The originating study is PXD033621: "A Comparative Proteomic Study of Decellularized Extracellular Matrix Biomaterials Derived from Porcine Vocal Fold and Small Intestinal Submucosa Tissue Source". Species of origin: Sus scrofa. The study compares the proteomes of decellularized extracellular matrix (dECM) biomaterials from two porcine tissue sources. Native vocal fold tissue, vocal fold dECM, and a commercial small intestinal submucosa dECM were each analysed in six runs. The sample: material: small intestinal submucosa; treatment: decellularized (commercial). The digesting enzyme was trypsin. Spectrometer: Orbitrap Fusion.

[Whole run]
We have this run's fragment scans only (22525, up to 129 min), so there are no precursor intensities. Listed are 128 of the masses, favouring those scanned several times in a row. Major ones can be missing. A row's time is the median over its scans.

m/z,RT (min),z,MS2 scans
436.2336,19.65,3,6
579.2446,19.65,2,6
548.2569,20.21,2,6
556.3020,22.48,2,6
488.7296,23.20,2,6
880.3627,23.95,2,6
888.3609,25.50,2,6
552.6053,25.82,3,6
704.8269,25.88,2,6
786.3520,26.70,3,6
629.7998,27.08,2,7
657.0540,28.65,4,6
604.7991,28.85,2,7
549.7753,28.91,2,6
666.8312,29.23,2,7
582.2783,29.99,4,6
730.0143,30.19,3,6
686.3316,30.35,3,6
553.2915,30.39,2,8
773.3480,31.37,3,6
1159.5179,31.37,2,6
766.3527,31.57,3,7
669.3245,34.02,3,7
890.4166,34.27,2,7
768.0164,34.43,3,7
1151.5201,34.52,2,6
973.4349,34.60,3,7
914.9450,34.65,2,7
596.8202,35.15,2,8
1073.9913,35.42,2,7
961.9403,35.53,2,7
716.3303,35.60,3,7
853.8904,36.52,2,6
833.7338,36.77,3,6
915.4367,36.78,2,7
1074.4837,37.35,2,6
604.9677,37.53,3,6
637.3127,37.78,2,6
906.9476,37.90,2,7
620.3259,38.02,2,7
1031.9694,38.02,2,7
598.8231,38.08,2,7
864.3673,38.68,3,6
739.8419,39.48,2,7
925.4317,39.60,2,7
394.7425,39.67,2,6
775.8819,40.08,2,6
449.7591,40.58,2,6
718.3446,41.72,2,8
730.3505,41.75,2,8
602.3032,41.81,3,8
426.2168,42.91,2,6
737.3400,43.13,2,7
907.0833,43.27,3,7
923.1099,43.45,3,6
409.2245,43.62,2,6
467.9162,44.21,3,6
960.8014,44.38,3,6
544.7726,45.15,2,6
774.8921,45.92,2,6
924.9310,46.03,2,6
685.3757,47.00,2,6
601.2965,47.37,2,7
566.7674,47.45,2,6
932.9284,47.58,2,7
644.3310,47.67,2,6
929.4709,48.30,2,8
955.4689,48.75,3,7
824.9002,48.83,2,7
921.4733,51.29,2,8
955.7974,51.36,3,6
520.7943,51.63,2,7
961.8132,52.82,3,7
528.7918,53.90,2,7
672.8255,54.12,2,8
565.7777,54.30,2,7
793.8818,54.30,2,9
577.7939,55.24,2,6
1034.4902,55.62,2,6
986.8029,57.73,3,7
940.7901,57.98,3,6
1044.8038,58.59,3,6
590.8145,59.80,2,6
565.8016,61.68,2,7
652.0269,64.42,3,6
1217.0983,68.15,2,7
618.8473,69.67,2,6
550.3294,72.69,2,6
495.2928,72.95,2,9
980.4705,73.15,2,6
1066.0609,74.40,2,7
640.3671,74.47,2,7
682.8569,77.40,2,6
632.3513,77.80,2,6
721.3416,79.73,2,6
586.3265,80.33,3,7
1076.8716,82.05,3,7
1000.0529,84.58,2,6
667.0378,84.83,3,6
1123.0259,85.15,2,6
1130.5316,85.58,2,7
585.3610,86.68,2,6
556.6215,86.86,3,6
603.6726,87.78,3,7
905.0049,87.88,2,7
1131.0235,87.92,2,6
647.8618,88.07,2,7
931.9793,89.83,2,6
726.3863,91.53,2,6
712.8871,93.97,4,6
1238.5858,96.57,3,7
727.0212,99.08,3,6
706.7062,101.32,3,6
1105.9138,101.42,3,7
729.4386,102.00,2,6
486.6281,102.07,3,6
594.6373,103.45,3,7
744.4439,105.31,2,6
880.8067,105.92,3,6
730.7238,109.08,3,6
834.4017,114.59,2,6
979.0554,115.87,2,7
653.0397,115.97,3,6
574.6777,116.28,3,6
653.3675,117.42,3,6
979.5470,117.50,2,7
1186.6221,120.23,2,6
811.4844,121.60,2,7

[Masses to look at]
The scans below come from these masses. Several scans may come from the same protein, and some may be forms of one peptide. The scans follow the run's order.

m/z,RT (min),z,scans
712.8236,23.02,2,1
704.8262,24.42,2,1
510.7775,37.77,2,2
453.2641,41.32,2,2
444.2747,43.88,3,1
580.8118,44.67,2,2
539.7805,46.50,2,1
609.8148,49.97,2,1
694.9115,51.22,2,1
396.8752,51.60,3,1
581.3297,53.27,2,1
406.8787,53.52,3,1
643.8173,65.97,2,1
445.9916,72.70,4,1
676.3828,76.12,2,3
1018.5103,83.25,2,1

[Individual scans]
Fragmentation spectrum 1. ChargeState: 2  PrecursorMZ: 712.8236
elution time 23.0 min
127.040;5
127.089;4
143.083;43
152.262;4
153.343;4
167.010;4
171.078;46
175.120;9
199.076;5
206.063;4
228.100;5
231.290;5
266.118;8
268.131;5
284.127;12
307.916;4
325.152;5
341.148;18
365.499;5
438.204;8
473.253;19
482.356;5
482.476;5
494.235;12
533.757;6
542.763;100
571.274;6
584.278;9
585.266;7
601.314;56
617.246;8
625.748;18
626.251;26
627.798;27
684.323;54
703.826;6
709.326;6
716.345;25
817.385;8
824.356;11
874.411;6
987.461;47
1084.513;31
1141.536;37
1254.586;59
Assignments:
ion	m/z
a2	143.083
b2	171.078
y1	175.120
b3-18	266.118
int(P(+15.99)GP)	268.131
b3	284.127
b4	341.148
b5	438.204
y10(2+)	494.235
y11-18(2+)	533.757
y11(2+)	542.763
y12(2+)	571.274
y13(2+)	627.798
y14(2+)	684.323
parent-18(2+)	703.826
y10	987.461
y11	1084.513
y12	1141.536
y13	1254.586
Call: GP(+15.99)P(+15.99)GPTGANGP(+15.99)P(+15.99)GER
Probability correct: 40%
Source protein: Collagen type V alpha 3 chain (COL5A3, A0A8D1M359), if the peptide is right

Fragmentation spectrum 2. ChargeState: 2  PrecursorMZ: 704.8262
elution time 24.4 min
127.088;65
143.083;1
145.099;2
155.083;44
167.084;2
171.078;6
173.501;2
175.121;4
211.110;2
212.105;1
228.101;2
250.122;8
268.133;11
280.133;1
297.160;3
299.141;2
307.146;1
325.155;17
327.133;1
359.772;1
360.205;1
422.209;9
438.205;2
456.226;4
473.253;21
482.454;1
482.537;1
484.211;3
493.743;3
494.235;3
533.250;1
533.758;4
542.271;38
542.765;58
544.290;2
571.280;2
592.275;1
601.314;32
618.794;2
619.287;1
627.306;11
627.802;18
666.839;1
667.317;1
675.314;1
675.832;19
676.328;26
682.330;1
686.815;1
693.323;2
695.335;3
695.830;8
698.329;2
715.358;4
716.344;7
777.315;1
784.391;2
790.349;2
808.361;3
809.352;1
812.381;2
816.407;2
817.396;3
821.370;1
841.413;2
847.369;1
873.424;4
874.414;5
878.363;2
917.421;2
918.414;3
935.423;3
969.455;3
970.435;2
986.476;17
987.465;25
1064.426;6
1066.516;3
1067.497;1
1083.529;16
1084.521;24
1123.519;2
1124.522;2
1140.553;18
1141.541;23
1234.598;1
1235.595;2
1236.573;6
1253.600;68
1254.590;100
Assignments:
ion	m/z
a2	127.088
int(P(+15.99)G-28)	143.083
b2	155.083
int(P(+15.99)G)	171.078
y1	175.121
int(PP(+15.99))	211.110
b3-18	250.122
b3	268.133
a4	297.160
b4-18	307.146
b4	325.155
b5	422.209
y4-18	456.226
y10(2+)	494.235
y11-18(2+)	533.758
y11(2+)	542.765
y12(2+)	571.280
y13-18(2+)	618.794
y13-17(2+)	619.287
y13(2+)	627.802
y14-18(2+)	667.317
y14(2+)	676.328
parent-18(2+)	695.830
b11-18	917.421
b11-17	918.414
y10-18	969.455
y10-17	970.435
y10	987.465
y11-18	1066.516
y11-17	1067.497
y11	1084.521
y12-18	1123.519
y12-17	1124.522
y12	1141.541
y13-18	1236.573
y13	1254.590
Call: GPP(+15.99)GPTGANGP(+15.99)P(+15.99)GER
Probability correct: 75%
Source protein: Collagen type V alpha 3 chain (COL5A3, A0A8D1M359), if the peptide is right

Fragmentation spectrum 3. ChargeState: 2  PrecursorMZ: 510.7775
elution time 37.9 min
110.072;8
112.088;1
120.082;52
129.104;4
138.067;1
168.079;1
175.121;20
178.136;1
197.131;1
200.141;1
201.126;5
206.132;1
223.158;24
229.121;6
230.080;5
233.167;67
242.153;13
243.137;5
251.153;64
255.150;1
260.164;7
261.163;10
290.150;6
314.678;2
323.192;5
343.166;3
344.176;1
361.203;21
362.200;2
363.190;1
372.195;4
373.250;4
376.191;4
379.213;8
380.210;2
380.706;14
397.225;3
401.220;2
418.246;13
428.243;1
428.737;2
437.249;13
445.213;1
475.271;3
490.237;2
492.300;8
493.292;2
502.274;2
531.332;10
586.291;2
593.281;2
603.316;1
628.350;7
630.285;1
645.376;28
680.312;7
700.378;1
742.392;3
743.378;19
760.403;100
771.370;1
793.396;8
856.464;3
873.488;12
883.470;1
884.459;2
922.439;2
Assignments:
ion	m/z
immonium R-17	112.088
immonium F	120.082
y1	175.121
int(ID-28)	201.126
int(ID)	229.121
int(DN)	230.080
a2	233.167
b2	261.163
y2	290.150
y5-17(2+)	314.678
y5(2+)	323.192
int(IDN)	343.166
y6-17(2+)	372.195
b3	376.191
y6(2+)	380.706
y3-17	401.220
y3	418.246
y7-18(2+)	428.243
y7-17(2+)	428.737
y7(2+)	437.249
b4	490.237
parent-17(2+)	502.274
y4	531.332
b5-17	586.291
b5	603.316
y5-17	628.350
y5	645.376
y6-18	742.392
y6-17	743.378
y6	760.403
y7-17	856.464
y7	873.488
Call: FIDNLKDR
Probability correct: 99%
Source protein: Collagen alpha-1(VI) chain (A0A480QX91)

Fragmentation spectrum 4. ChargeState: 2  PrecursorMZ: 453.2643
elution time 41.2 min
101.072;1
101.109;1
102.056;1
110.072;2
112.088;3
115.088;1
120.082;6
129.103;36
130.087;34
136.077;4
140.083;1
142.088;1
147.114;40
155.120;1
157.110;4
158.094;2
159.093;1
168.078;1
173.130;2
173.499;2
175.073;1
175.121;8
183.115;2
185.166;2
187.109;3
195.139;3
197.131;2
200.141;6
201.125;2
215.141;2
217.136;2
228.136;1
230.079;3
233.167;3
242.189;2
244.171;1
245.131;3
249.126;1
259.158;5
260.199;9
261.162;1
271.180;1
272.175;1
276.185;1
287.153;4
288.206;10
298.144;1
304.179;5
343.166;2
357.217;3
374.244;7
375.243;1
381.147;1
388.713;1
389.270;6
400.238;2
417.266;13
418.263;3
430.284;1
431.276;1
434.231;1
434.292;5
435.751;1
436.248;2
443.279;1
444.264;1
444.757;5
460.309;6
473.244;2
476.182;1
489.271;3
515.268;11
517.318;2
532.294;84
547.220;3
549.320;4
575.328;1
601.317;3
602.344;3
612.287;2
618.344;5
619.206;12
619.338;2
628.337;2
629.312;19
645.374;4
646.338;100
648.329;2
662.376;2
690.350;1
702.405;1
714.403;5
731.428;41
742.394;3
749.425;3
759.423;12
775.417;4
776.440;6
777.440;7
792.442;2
Assignments:
ion	m/z
immonium K	101.109
immonium R-17	112.088
immonium F	120.082
y1-18	129.103
y1-17	130.087
y1	147.114
int(NL-28)	200.141
int(NL)	228.136
int(DN)	230.079
int(FI-28)	233.167
y2-18	242.189
y2	260.199
int(FI)	261.162
a2	276.185
b2-17	287.153
b2	304.179
int(IDN)	343.166
y3-17	357.217
y3	374.244
a3	389.270
b3-17	400.238
b3	417.266
parent-18(2+)	444.264
parent-17(2+)	444.757
y4	489.271
b4-17	515.268
b4	532.294
a5	618.344
b5-17	629.312
b5	646.338
a6	731.428
b6-17	742.394
y6	749.425
b6	759.423
Call: RFIDNLK
Probability correct: 99%
Source protein: Collagen alpha-1(VI) chain (A0A480QX91)

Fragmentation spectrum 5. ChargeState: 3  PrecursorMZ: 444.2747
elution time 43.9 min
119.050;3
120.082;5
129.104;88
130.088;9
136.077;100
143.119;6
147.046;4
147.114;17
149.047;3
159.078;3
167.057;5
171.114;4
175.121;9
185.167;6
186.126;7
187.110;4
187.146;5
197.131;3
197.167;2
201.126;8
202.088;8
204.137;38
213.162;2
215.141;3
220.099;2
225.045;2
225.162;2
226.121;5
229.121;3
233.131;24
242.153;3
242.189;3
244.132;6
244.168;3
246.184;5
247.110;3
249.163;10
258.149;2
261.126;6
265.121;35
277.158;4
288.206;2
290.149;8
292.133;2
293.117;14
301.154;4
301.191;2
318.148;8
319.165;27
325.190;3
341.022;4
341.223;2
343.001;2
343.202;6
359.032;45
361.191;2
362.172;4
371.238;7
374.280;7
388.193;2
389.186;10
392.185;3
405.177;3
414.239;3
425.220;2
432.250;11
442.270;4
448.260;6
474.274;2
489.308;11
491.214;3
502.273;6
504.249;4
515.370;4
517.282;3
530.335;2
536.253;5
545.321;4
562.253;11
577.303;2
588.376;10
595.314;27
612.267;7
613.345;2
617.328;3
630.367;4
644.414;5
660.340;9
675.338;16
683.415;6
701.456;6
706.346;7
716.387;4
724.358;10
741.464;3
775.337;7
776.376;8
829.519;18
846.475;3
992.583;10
Assignments:
ion	m/z
y1-18	129.104
y1-17	130.088
immonium Y	136.077
y1	147.114
b2-17	225.162
int(GAL)	242.153
b2	242.189
y2	246.184
int(YGA)	292.133
int(PYG)	318.148
int(GALV)	341.223
int(VDK)	343.202
y3	374.280
int(PYGA)	389.186
int(VDKV)	442.270
y4	489.308
int(PYGAL)	502.273
y10(2+)	545.321
y5	588.376
b6-17	613.345
b6	630.367
y6	701.456
y8	829.519
y9	992.583
Call: LKPYGALVDKVK
Probability correct: 99%
Source protein: Collagen alpha-1(VI) chain (A0A480QX91)

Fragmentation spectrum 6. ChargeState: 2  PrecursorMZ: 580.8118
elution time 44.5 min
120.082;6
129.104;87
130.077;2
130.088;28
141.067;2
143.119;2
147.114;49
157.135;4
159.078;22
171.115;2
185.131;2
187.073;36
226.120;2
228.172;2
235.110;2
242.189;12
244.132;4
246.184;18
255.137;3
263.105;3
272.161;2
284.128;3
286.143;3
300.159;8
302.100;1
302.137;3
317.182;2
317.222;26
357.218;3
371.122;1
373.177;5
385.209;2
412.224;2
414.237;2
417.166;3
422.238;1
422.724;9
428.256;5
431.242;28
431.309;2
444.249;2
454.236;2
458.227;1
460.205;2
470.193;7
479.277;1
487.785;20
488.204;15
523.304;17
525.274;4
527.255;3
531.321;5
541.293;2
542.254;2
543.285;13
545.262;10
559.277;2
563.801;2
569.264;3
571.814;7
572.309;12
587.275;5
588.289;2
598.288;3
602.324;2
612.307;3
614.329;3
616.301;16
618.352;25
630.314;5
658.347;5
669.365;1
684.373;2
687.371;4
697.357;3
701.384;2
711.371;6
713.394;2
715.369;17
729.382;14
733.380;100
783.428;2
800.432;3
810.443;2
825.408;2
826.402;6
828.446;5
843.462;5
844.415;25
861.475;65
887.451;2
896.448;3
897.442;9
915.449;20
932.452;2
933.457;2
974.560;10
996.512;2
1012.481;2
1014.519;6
Assignments:
ion	m/z
y1-18	129.104
y1-17	130.088
int(AV-28)	143.119
y1	147.114
int(AL-28)	157.135
a2	159.078
int(AV)	171.115
int(AL)	185.131
b2	187.073
y2-18	228.172
int(LK)	242.189
int(KD)	244.132
y2	246.184
a3	272.161
int(DSV-18)	284.128
int(VDA)	286.143
b3	300.159
int(DSV)	302.137
y3	317.222
int(LKD)	357.218
int(SVDA)	373.177
y4-18	414.237
int(DSVD)	417.166
y8-18(2+)	422.238
y8-17(2+)	422.724
b4	428.256
y8(2+)	431.242
int(LKDS)	444.249
b9(2+)	458.227
y9(2+)	487.785
y10(2+)	523.304
b5-18	525.274
y5	531.321
b5	543.285
parent-18(2+)	571.814
parent-17(2+)	572.309
a6	602.324
b6-18	612.307
y6	618.352
b6	630.314
b7-18	711.371
y7-18	715.369
b7	729.382
y7	733.380
b8-18	826.402
y8-18	843.462
b8	844.415
y8	861.475
a9	887.451
b9-18	897.442
b9	915.449
y9	974.560
b10-18	996.512
b10	1014.519
Call: DALKDSVDAVK
Probability correct: 99%
Source protein: Collagen alpha-1(VI) chain (A0A480QX91)

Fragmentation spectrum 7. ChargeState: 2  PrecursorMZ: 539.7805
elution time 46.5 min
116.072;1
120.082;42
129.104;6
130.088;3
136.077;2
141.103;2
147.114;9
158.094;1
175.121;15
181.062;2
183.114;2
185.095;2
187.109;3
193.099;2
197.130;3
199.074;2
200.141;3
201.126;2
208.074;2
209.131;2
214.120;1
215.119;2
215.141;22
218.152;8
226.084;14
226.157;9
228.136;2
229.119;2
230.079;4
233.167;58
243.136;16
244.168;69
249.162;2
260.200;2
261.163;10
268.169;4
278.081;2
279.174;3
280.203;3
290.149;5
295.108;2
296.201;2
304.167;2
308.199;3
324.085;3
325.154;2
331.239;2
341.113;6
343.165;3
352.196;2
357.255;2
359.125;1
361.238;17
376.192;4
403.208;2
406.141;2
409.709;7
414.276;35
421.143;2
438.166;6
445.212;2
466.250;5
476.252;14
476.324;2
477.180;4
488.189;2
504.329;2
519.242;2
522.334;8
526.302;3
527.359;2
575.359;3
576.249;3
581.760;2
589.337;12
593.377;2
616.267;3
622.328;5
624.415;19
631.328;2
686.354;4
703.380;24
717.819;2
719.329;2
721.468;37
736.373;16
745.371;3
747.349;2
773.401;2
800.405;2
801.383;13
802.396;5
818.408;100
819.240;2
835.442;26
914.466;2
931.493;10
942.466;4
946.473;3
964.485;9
Against scan 3, the neutral mass is about 58.01 Da heavier. Recurring here: scan 3's b2, b3, y1 and y2. Shifted by that mass, divided by the ion's charge: that scan's y3 to 476.252, y4 to 589.337, y5 to 703.380, y5(2+) to 352.196, y6 to 818.408.
Assignments:
ion	m/z
immonium F	120.082
y1-17	158.094
y1	175.121
int(NL-28)	200.141
int(ID-28)	201.126
int(NL)	228.136
int(ID)	229.119
int(DN)	230.079
a2	233.167
b2	261.163
y2	290.149
int(IDN)	343.165
y5(2+)	352.196
b3	376.192
y6(2+)	409.709
y7(2+)	466.250
y3	476.252
y4	589.337
y5-17	686.354
y5	703.380
y6-18	800.405
y6-17	801.383
y6	818.408
y7-17	914.466
y7	931.493
Call: FIDNLK(+58.01)DR
Probability correct: 75%
Source protein: Collagen alpha-1(VI) chain (A0A480QX91), if the peptide is right

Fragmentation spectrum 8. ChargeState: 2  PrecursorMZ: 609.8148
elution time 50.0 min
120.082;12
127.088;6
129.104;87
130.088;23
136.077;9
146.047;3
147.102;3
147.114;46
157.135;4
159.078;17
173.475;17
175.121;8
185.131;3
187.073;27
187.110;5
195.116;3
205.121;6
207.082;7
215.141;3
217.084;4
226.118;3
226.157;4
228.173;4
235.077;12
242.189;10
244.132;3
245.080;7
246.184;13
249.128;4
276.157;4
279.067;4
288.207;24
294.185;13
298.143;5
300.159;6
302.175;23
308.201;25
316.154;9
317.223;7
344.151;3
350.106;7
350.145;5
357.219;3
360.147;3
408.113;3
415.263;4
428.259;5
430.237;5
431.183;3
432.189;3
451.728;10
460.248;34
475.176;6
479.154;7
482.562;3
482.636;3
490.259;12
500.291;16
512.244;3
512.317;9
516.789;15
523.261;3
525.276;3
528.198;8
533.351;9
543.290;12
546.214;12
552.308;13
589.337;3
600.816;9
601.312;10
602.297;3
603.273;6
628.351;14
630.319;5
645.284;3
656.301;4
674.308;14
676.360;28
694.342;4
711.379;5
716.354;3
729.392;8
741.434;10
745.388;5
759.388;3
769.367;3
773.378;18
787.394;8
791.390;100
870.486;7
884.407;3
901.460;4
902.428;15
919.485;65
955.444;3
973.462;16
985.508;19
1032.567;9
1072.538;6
Assignments: no assignments
Call: no reliable match

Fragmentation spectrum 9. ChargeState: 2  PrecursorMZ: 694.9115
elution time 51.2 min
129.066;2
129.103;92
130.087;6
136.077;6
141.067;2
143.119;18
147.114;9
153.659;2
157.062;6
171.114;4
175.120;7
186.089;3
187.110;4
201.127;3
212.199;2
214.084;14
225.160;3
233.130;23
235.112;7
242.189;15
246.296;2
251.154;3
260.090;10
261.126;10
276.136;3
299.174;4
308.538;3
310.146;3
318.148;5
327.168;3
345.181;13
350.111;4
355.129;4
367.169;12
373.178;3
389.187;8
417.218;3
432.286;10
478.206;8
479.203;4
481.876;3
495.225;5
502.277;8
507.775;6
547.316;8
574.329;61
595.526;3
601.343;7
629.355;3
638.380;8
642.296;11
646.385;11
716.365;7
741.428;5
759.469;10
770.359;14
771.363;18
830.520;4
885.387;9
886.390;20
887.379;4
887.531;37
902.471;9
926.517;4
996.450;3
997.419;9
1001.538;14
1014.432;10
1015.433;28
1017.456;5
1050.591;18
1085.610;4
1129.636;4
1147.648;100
Compared with scan 5, the neutral mass is about 58.01 Da heavier. Shared peaks include that scan's b2 and y1. Shifted by that mass: that scan's y3 to 432.286, y4 to 547.316, y5 to 646.385, y6 to 759.469, y8 to 887.531.
Assignments:
ion	m/z
y1-18	129.103
y1-17	130.087
immonium Y	136.077
y1	147.114
b2-17	225.160
b2	242.189
int(PYG)	318.148
int(PYGA)	389.187
y3	432.286
y4	547.316
y10(2+)	574.329
int(PYGALV)	601.343
y5-17	629.355
y11(2+)	638.380
y5	646.385
y6	759.469
y8	887.531
y9	1050.591
y10-18	1129.636
y10	1147.648
Call: LKPYGALVDK(+58.01)VK
Probability correct: 75%
Source protein: Collagen alpha-1(VI) chain (A0A480QX91), if the peptide is right

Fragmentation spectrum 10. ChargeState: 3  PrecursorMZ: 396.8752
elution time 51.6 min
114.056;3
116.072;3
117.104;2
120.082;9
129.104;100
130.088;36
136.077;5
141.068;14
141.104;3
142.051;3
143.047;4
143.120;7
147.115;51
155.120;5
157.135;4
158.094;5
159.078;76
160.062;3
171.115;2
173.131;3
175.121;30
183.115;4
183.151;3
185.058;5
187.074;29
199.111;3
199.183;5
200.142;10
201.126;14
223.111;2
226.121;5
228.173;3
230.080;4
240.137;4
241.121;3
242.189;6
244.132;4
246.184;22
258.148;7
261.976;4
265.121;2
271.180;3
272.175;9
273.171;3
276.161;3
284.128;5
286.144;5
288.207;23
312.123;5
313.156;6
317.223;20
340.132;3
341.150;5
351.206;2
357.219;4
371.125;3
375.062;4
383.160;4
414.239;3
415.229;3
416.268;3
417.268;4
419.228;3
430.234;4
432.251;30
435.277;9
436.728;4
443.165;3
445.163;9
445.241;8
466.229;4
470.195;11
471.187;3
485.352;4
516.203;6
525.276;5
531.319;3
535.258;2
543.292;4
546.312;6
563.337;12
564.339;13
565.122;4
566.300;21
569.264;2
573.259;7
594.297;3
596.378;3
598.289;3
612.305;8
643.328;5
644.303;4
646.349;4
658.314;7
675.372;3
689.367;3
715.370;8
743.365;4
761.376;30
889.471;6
Compared with scan 6, this peptide measures about 27.99 Da heavier. Recurring here: that scan's b2, y1, y2, y3 and y5. Moved by the same mass, divided by the ion's charge: that scan's b6 to 658.314, y6 to 646.349, y7 to 761.376, y8 to 889.471, y8(2+) to 445.241.
Assignments:
ion	m/z
y1-18	129.104
y1-17	130.088
y1	147.115
a2	159.078
b2	187.074
y2-18	228.173
y2	246.184
int(VDA)	286.144
y3	317.223
int(LKD)	357.219
y4-18	414.239
y4	432.251
y8-17(2+)	436.728
int(DS(+27.99)VD)	445.163
y8(2+)	445.241
b5-18	525.276
y5	531.319
y6	646.349
b6	658.314
y7-18	743.365
y7	761.376
y8	889.471
Call: DALKDS(+27.99)VDAVK
Probability correct: 90%
Source protein: Collagen alpha-1(VI) chain (A0A480QX91)

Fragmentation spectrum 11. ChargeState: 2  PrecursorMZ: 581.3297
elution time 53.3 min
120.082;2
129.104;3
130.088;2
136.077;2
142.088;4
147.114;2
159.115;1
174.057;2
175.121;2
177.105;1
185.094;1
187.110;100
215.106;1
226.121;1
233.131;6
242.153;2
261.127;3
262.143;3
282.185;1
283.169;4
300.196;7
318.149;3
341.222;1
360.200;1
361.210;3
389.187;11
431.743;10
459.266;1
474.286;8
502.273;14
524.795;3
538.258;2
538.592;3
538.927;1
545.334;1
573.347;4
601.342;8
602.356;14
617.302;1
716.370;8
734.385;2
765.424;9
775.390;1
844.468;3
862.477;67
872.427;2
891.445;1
Assignments:
ion	m/z
y1-18	129.104
y1-17	130.088
immonium Y	136.077
y1	147.114
int(VD-28)	187.110
int(VD)	215.106
int(PY-28)	233.131
int(GAL)	242.153
int(PY)	261.127
y2	262.143
b2-18	282.185
b2-17	283.169
b2	300.196
int(PYG)	318.149
int(GALV)	341.222
y3	361.210
int(PYGA)	389.187
y8(2+)	431.743
int(PYGAL)	502.273
y9(2+)	524.795
y5	545.334
int(PYGALV)	601.342
y6	602.356
y7	765.424
y8-18	844.468
y8	862.477
Call: LK(+58.01)PYGALVDK
Probability correct: 75%
Source protein: Collagen alpha-1(VI) chain (A0A480QX91), if the peptide is right

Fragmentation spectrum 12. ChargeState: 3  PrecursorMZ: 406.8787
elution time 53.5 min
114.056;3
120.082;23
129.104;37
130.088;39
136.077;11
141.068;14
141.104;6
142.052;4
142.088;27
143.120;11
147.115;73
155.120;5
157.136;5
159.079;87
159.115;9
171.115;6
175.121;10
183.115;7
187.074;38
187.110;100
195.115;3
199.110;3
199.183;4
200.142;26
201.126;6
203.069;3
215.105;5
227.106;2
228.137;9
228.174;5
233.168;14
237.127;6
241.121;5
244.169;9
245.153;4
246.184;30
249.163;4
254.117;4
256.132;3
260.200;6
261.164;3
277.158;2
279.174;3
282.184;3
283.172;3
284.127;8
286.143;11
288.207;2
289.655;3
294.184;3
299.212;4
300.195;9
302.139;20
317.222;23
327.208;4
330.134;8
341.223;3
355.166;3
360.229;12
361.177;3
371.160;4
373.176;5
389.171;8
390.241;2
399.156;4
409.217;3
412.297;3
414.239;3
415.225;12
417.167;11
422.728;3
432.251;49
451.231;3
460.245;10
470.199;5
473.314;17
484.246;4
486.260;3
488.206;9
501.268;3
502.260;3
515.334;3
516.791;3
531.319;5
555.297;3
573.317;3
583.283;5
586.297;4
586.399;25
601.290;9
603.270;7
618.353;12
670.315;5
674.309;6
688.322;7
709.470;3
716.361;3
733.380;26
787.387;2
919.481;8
Against scan 6, the neutral mass is about 58.01 Da heavier. Recurring here: scan 6's b2, y1, y2, y3, y5, y6 and y7. Moved by the same mass: scan 6's b4 to 486.260, b5 to 601.290, b6 to 688.322, b7 to 787.387, y8 to 919.481.
Assignments:
ion	m/z
y1-18	129.104
y1-17	130.088
int(AV-28)	143.120
y1	147.115
a2	159.079
y3(2+)	159.115
int(AV)	171.115
b2	187.074
int(SV)	187.110
int(DS)	203.069
int(VD)	215.105
y2-18	228.174
y2	246.184
int(VDA)	286.143
y3-18	299.212
y3-17	300.195
int(K(+58.01)D)	302.139
y3	317.222
int(K(+58.01)DS-18)	371.160
int(SVDA)	373.176
int(K(+58.01)DS)	389.171
y4-18	414.239
y4-17	415.225
int(DSVD)	417.167
y4	432.251
y8(2+)	460.245
b4	486.260
int(LK(+58.01)DS)	502.260
y9(2+)	516.791
y5	531.319
b5-18	583.283
b5	601.290
y6	618.353
b6-18	670.315
b6	688.322
y7-17	716.361
y7	733.380
b7	787.387
y8	919.481
Call: DALK(+58.01)DSVDAVK
Probability correct: 75%
Source protein: Collagen alpha-1(VI) chain (A0A480QX91), if the peptide is right

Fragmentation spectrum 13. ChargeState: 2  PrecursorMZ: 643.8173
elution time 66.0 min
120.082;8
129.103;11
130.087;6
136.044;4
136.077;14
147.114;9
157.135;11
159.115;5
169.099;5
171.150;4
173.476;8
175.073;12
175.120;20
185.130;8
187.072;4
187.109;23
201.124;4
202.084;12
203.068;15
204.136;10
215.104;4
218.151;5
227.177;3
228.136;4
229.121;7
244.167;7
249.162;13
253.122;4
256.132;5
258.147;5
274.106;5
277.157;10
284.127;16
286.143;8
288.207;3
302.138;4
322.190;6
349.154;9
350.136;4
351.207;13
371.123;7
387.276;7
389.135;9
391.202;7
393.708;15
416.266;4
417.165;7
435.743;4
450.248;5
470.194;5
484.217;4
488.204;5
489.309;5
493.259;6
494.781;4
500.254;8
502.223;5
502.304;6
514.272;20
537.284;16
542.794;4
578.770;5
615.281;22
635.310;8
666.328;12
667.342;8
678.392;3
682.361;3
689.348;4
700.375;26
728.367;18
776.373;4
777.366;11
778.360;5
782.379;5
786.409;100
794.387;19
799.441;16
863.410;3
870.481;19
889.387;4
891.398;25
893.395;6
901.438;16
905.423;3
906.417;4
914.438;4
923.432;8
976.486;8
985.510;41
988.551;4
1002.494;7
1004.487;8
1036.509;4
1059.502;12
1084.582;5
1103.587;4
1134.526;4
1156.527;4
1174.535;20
Assignments:
ion	m/z
immonium F	120.082
y1-18	129.103
y1-17	130.087
immonium Y	136.077
y1	147.114
a2	175.073
y2-17	187.109
b2	203.068
y2	204.136
b3-18	284.127
int(VDA)	286.143
b3	302.138
y3	351.207
b4	417.165
y7(2+)	435.743
b5-18	470.194
b5	488.204
y8(2+)	493.259
y4	514.272
y9(2+)	542.794
parent-17(2+)	635.310
y5	700.375
y6	799.441
y7	870.481
y8	985.510
y9	1084.582
Call: DSVDAVK(+58.01)YFGK
Probability correct: 75%
Source protein: Collagen alpha-1(VI) chain (A0A480QX91), if the peptide is right

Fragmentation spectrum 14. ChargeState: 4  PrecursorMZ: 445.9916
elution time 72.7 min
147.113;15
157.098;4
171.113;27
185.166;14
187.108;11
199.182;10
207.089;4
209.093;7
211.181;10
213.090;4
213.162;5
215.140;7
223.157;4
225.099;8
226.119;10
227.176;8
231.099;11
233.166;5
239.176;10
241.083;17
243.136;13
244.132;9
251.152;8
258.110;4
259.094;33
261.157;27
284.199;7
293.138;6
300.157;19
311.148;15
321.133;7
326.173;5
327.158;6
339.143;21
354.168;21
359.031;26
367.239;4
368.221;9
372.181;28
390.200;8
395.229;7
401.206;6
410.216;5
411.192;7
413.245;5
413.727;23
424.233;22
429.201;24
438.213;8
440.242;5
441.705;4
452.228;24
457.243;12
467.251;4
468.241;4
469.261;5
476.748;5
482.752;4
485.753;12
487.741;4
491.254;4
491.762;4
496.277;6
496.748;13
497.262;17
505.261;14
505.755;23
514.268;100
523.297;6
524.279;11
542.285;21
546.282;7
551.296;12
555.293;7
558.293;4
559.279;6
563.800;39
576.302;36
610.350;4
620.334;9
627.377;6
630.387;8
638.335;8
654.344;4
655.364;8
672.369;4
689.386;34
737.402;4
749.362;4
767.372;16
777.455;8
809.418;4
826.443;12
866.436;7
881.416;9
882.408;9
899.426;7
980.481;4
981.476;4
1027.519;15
Assignments:
ion	m/z
y1	147.113
int(VG)	157.098
b2	171.113
int(LV-28)	185.166
int(LL-28)	199.182
int(SH-18)	207.089
int(LV)	213.162
int(LE-28)	215.140
int(HL-28)	223.157
int(SH)	225.099
int(LL)	227.176
int(EE-28)	231.099
int(EE-18)	241.083
int(LE)	243.136
y2-17	244.132
int(HL)	251.152
int(EE)	259.094
y2	261.157
b3	300.157
int(GGSH)	339.143
int(LEE-18)	354.168
int(LEE)	372.181
y3	390.200
a4	401.206
b4-18	411.192
y6(2+)	413.727
b4	429.201
y7(2+)	457.243
y8-18(2+)	476.748
y8(2+)	485.753
y9-18(2+)	505.261
y9-17(2+)	505.755
y9(2+)	514.268
b5-18	524.279
b5	542.285
y4-18	558.293
y4-17	559.279
y10(2+)	563.800
y4	576.302
a6	627.377
b6	655.364
y5	689.386
y6-17	809.418
y6	826.443
y9	1027.519
Call: GLEELLVGGSHLK(+58.01)ENK
Probability correct: 75%
Source protein: Collagen alpha-1(VI) chain (A0A480QX91), if the peptide is right

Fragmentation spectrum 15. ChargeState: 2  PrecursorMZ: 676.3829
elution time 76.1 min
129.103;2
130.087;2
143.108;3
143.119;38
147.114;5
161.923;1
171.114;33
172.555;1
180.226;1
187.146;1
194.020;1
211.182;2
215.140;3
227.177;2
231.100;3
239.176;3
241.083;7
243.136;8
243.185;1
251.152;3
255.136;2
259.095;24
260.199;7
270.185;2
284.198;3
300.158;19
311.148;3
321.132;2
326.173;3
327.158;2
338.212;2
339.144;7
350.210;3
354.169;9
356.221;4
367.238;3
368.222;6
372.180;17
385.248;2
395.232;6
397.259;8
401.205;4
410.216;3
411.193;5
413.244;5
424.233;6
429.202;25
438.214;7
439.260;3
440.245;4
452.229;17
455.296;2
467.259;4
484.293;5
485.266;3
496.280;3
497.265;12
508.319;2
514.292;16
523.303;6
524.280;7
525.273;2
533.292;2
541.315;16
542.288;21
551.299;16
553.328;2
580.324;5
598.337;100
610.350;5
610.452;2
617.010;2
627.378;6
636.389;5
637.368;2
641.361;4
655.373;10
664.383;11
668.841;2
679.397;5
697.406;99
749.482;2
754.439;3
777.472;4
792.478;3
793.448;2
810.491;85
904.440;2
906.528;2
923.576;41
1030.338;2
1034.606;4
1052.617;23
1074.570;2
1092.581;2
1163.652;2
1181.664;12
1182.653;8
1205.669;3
Assignments:
ion	m/z
y1-18	129.103
y1-17	130.087
a2	143.119
y1	147.114
b2	171.114
int(LE-28)	215.140
int(LL)	227.177
int(EE-28)	231.100
int(EE-18)	241.083
int(LE)	243.136
int(HL)	251.152
int(EE)	259.095
y2	260.199
int(LVG)	270.185
b3	300.158
int(ELL-18)	338.212
int(GGSH)	339.144
int(LEE-18)	354.169
int(ELL)	356.221
int(LEE)	372.180
y3	397.259
a4	401.205
b4-18	411.193
b4	429.202
y4	484.293
int(LEEL)	485.266
a5	514.292
y5-18	523.303
b5-18	524.280
y5	541.315
b5	542.288
y6-18	580.324
y6	598.337
a6	627.378
b6-18	637.368
b6	655.373
y7-18	679.397
y7	697.406
b7	754.439
y8-18	792.478
b8-18	793.448
y8	810.491
y9	923.576
y10-18	1034.606
y10	1052.617
b11-18	1074.570
b11	1092.581
y11-18	1163.652
y11	1181.664
b12	1205.669
Call: GLEELLVGGSHLK
Probability correct: 99%
Source protein: Collagen alpha-1(VI) chain (A0A480QX91)

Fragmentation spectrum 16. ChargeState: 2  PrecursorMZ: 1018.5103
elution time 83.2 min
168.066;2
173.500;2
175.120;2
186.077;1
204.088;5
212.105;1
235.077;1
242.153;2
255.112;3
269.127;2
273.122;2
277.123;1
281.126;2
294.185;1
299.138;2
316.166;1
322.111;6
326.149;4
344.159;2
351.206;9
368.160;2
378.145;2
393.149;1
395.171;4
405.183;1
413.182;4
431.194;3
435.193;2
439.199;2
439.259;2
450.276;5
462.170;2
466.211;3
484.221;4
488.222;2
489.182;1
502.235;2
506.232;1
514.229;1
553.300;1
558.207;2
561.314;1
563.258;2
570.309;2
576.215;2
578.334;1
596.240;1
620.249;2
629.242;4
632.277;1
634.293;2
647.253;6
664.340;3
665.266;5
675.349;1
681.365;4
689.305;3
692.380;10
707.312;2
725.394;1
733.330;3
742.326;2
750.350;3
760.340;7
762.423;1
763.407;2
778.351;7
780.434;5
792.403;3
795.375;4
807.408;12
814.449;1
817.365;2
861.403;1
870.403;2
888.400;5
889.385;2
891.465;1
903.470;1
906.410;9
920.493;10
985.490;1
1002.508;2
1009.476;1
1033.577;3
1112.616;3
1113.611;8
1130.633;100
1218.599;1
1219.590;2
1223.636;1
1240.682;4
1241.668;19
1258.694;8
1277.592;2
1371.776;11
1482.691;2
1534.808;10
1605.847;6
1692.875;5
Assignments:
ion	m/z
int(AM(+31.99))	235.077
int(LQ)	242.153
b4-18	255.112
b4	273.122
int(M(+31.99)L)	277.123
y2	294.185
a5	316.166
int(SAM(+31.99))	322.111
b5-18	326.149
b5	344.159
y3	351.206
int(ASAM(+31.99))	393.149
int(M(+31.99)LQ)	405.183
b6-18	413.182
b6	431.194
int(SAM(+31.99)L)	435.193
int(PLLD)	439.259
y4	450.276
b7-18	484.221
b7	502.235
int(PLLDN)	553.300
y5-17	561.314
y5	578.334
b8-18	647.253
b8	665.266
y6-17	675.349
int(PLLDNQ)	681.365
y6	692.380
a9	750.350
b9-18	760.340
b9	778.351
y7	807.408
b10-18	888.400
b10-17	889.385
y8-17	903.470
b10	906.410
y8	920.493
y9	1033.577
y10-18	1112.616
y10-17	1113.611
y10	1130.633
y11-18	1240.682
y11-17	1241.668
y11	1258.694
y12	1371.776
y13	1534.808
y14	1605.847
y15	1692.875
Call: AGGSASAM(+31.99)LQPLLDNQVGFK
Probability correct: 90%
Source protein: Proteasome subunit beta (A0A480LMY7)

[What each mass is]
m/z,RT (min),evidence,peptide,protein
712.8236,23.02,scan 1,GP(+15.99)P(+15.99)GPTGANGP(+15.99)P(+15.99)GER (only a guess),"COL5A3, if the peptide is right"
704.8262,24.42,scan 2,GPP(+15.99)GPTGANGP(+15.99)P(+15.99)GER (uncertain),"COL5A3, if the peptide is right"
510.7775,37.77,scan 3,FIDNLKDR,Collagen alpha-1(VI) chain (A0A480QX91)
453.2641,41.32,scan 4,RFIDNLK,Collagen alpha-1(VI) chain (A0A480QX91)
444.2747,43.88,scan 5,LKPYGALVDKVK,Collagen alpha-1(VI) chain (A0A480QX91)
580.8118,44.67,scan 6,DALKDSVDAVK,Collagen alpha-1(VI) chain (A0A480QX91)
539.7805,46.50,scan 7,FIDNLK(+58.01)DR (uncertain),"Collagen alpha-1(VI) chain (A0A480QX91), if the peptide is right"
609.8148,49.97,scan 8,not assigned,-
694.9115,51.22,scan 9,LKPYGALVDK(+58.01)VK (uncertain),"Collagen alpha-1(VI) chain (A0A480QX91), if the peptide is right"
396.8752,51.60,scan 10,DALKDS(+27.99)VDAVK,Collagen alpha-1(VI) chain (A0A480QX91)
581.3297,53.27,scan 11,LK(+58.01)PYGALVDK (uncertain),"Collagen alpha-1(VI) chain (A0A480QX91), if the peptide is right"
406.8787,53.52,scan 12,DALK(+58.01)DSVDAVK (uncertain),"Collagen alpha-1(VI) chain (A0A480QX91), if the peptide is right"
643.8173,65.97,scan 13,DSVDAVK(+58.01)YFGK (uncertain),"Collagen alpha-1(VI) chain (A0A480QX91), if the peptide is right"
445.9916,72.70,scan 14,GLEELLVGGSHLK(+58.01)ENK (uncertain),"Collagen alpha-1(VI) chain (A0A480QX91), if the peptide is right"
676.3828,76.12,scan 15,GLEELLVGGSHLK,Collagen alpha-1(VI) chain (A0A480QX91)
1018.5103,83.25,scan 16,AGGSASAM(+31.99)LQPLLDNQVGFK,Proteasome subunit beta (A0A480LMY7)

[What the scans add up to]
- Scans 3, 4, 5, 6, 10 and 15: 5 peptides of Collagen alpha-1(VI) chain (A0A480QX91). These scans cover residues 52-63, 68-76, 111-121 and 136-148 of its 1149 residues. Scans 7, 9, 11, 12, 13 and 14 may belong here too.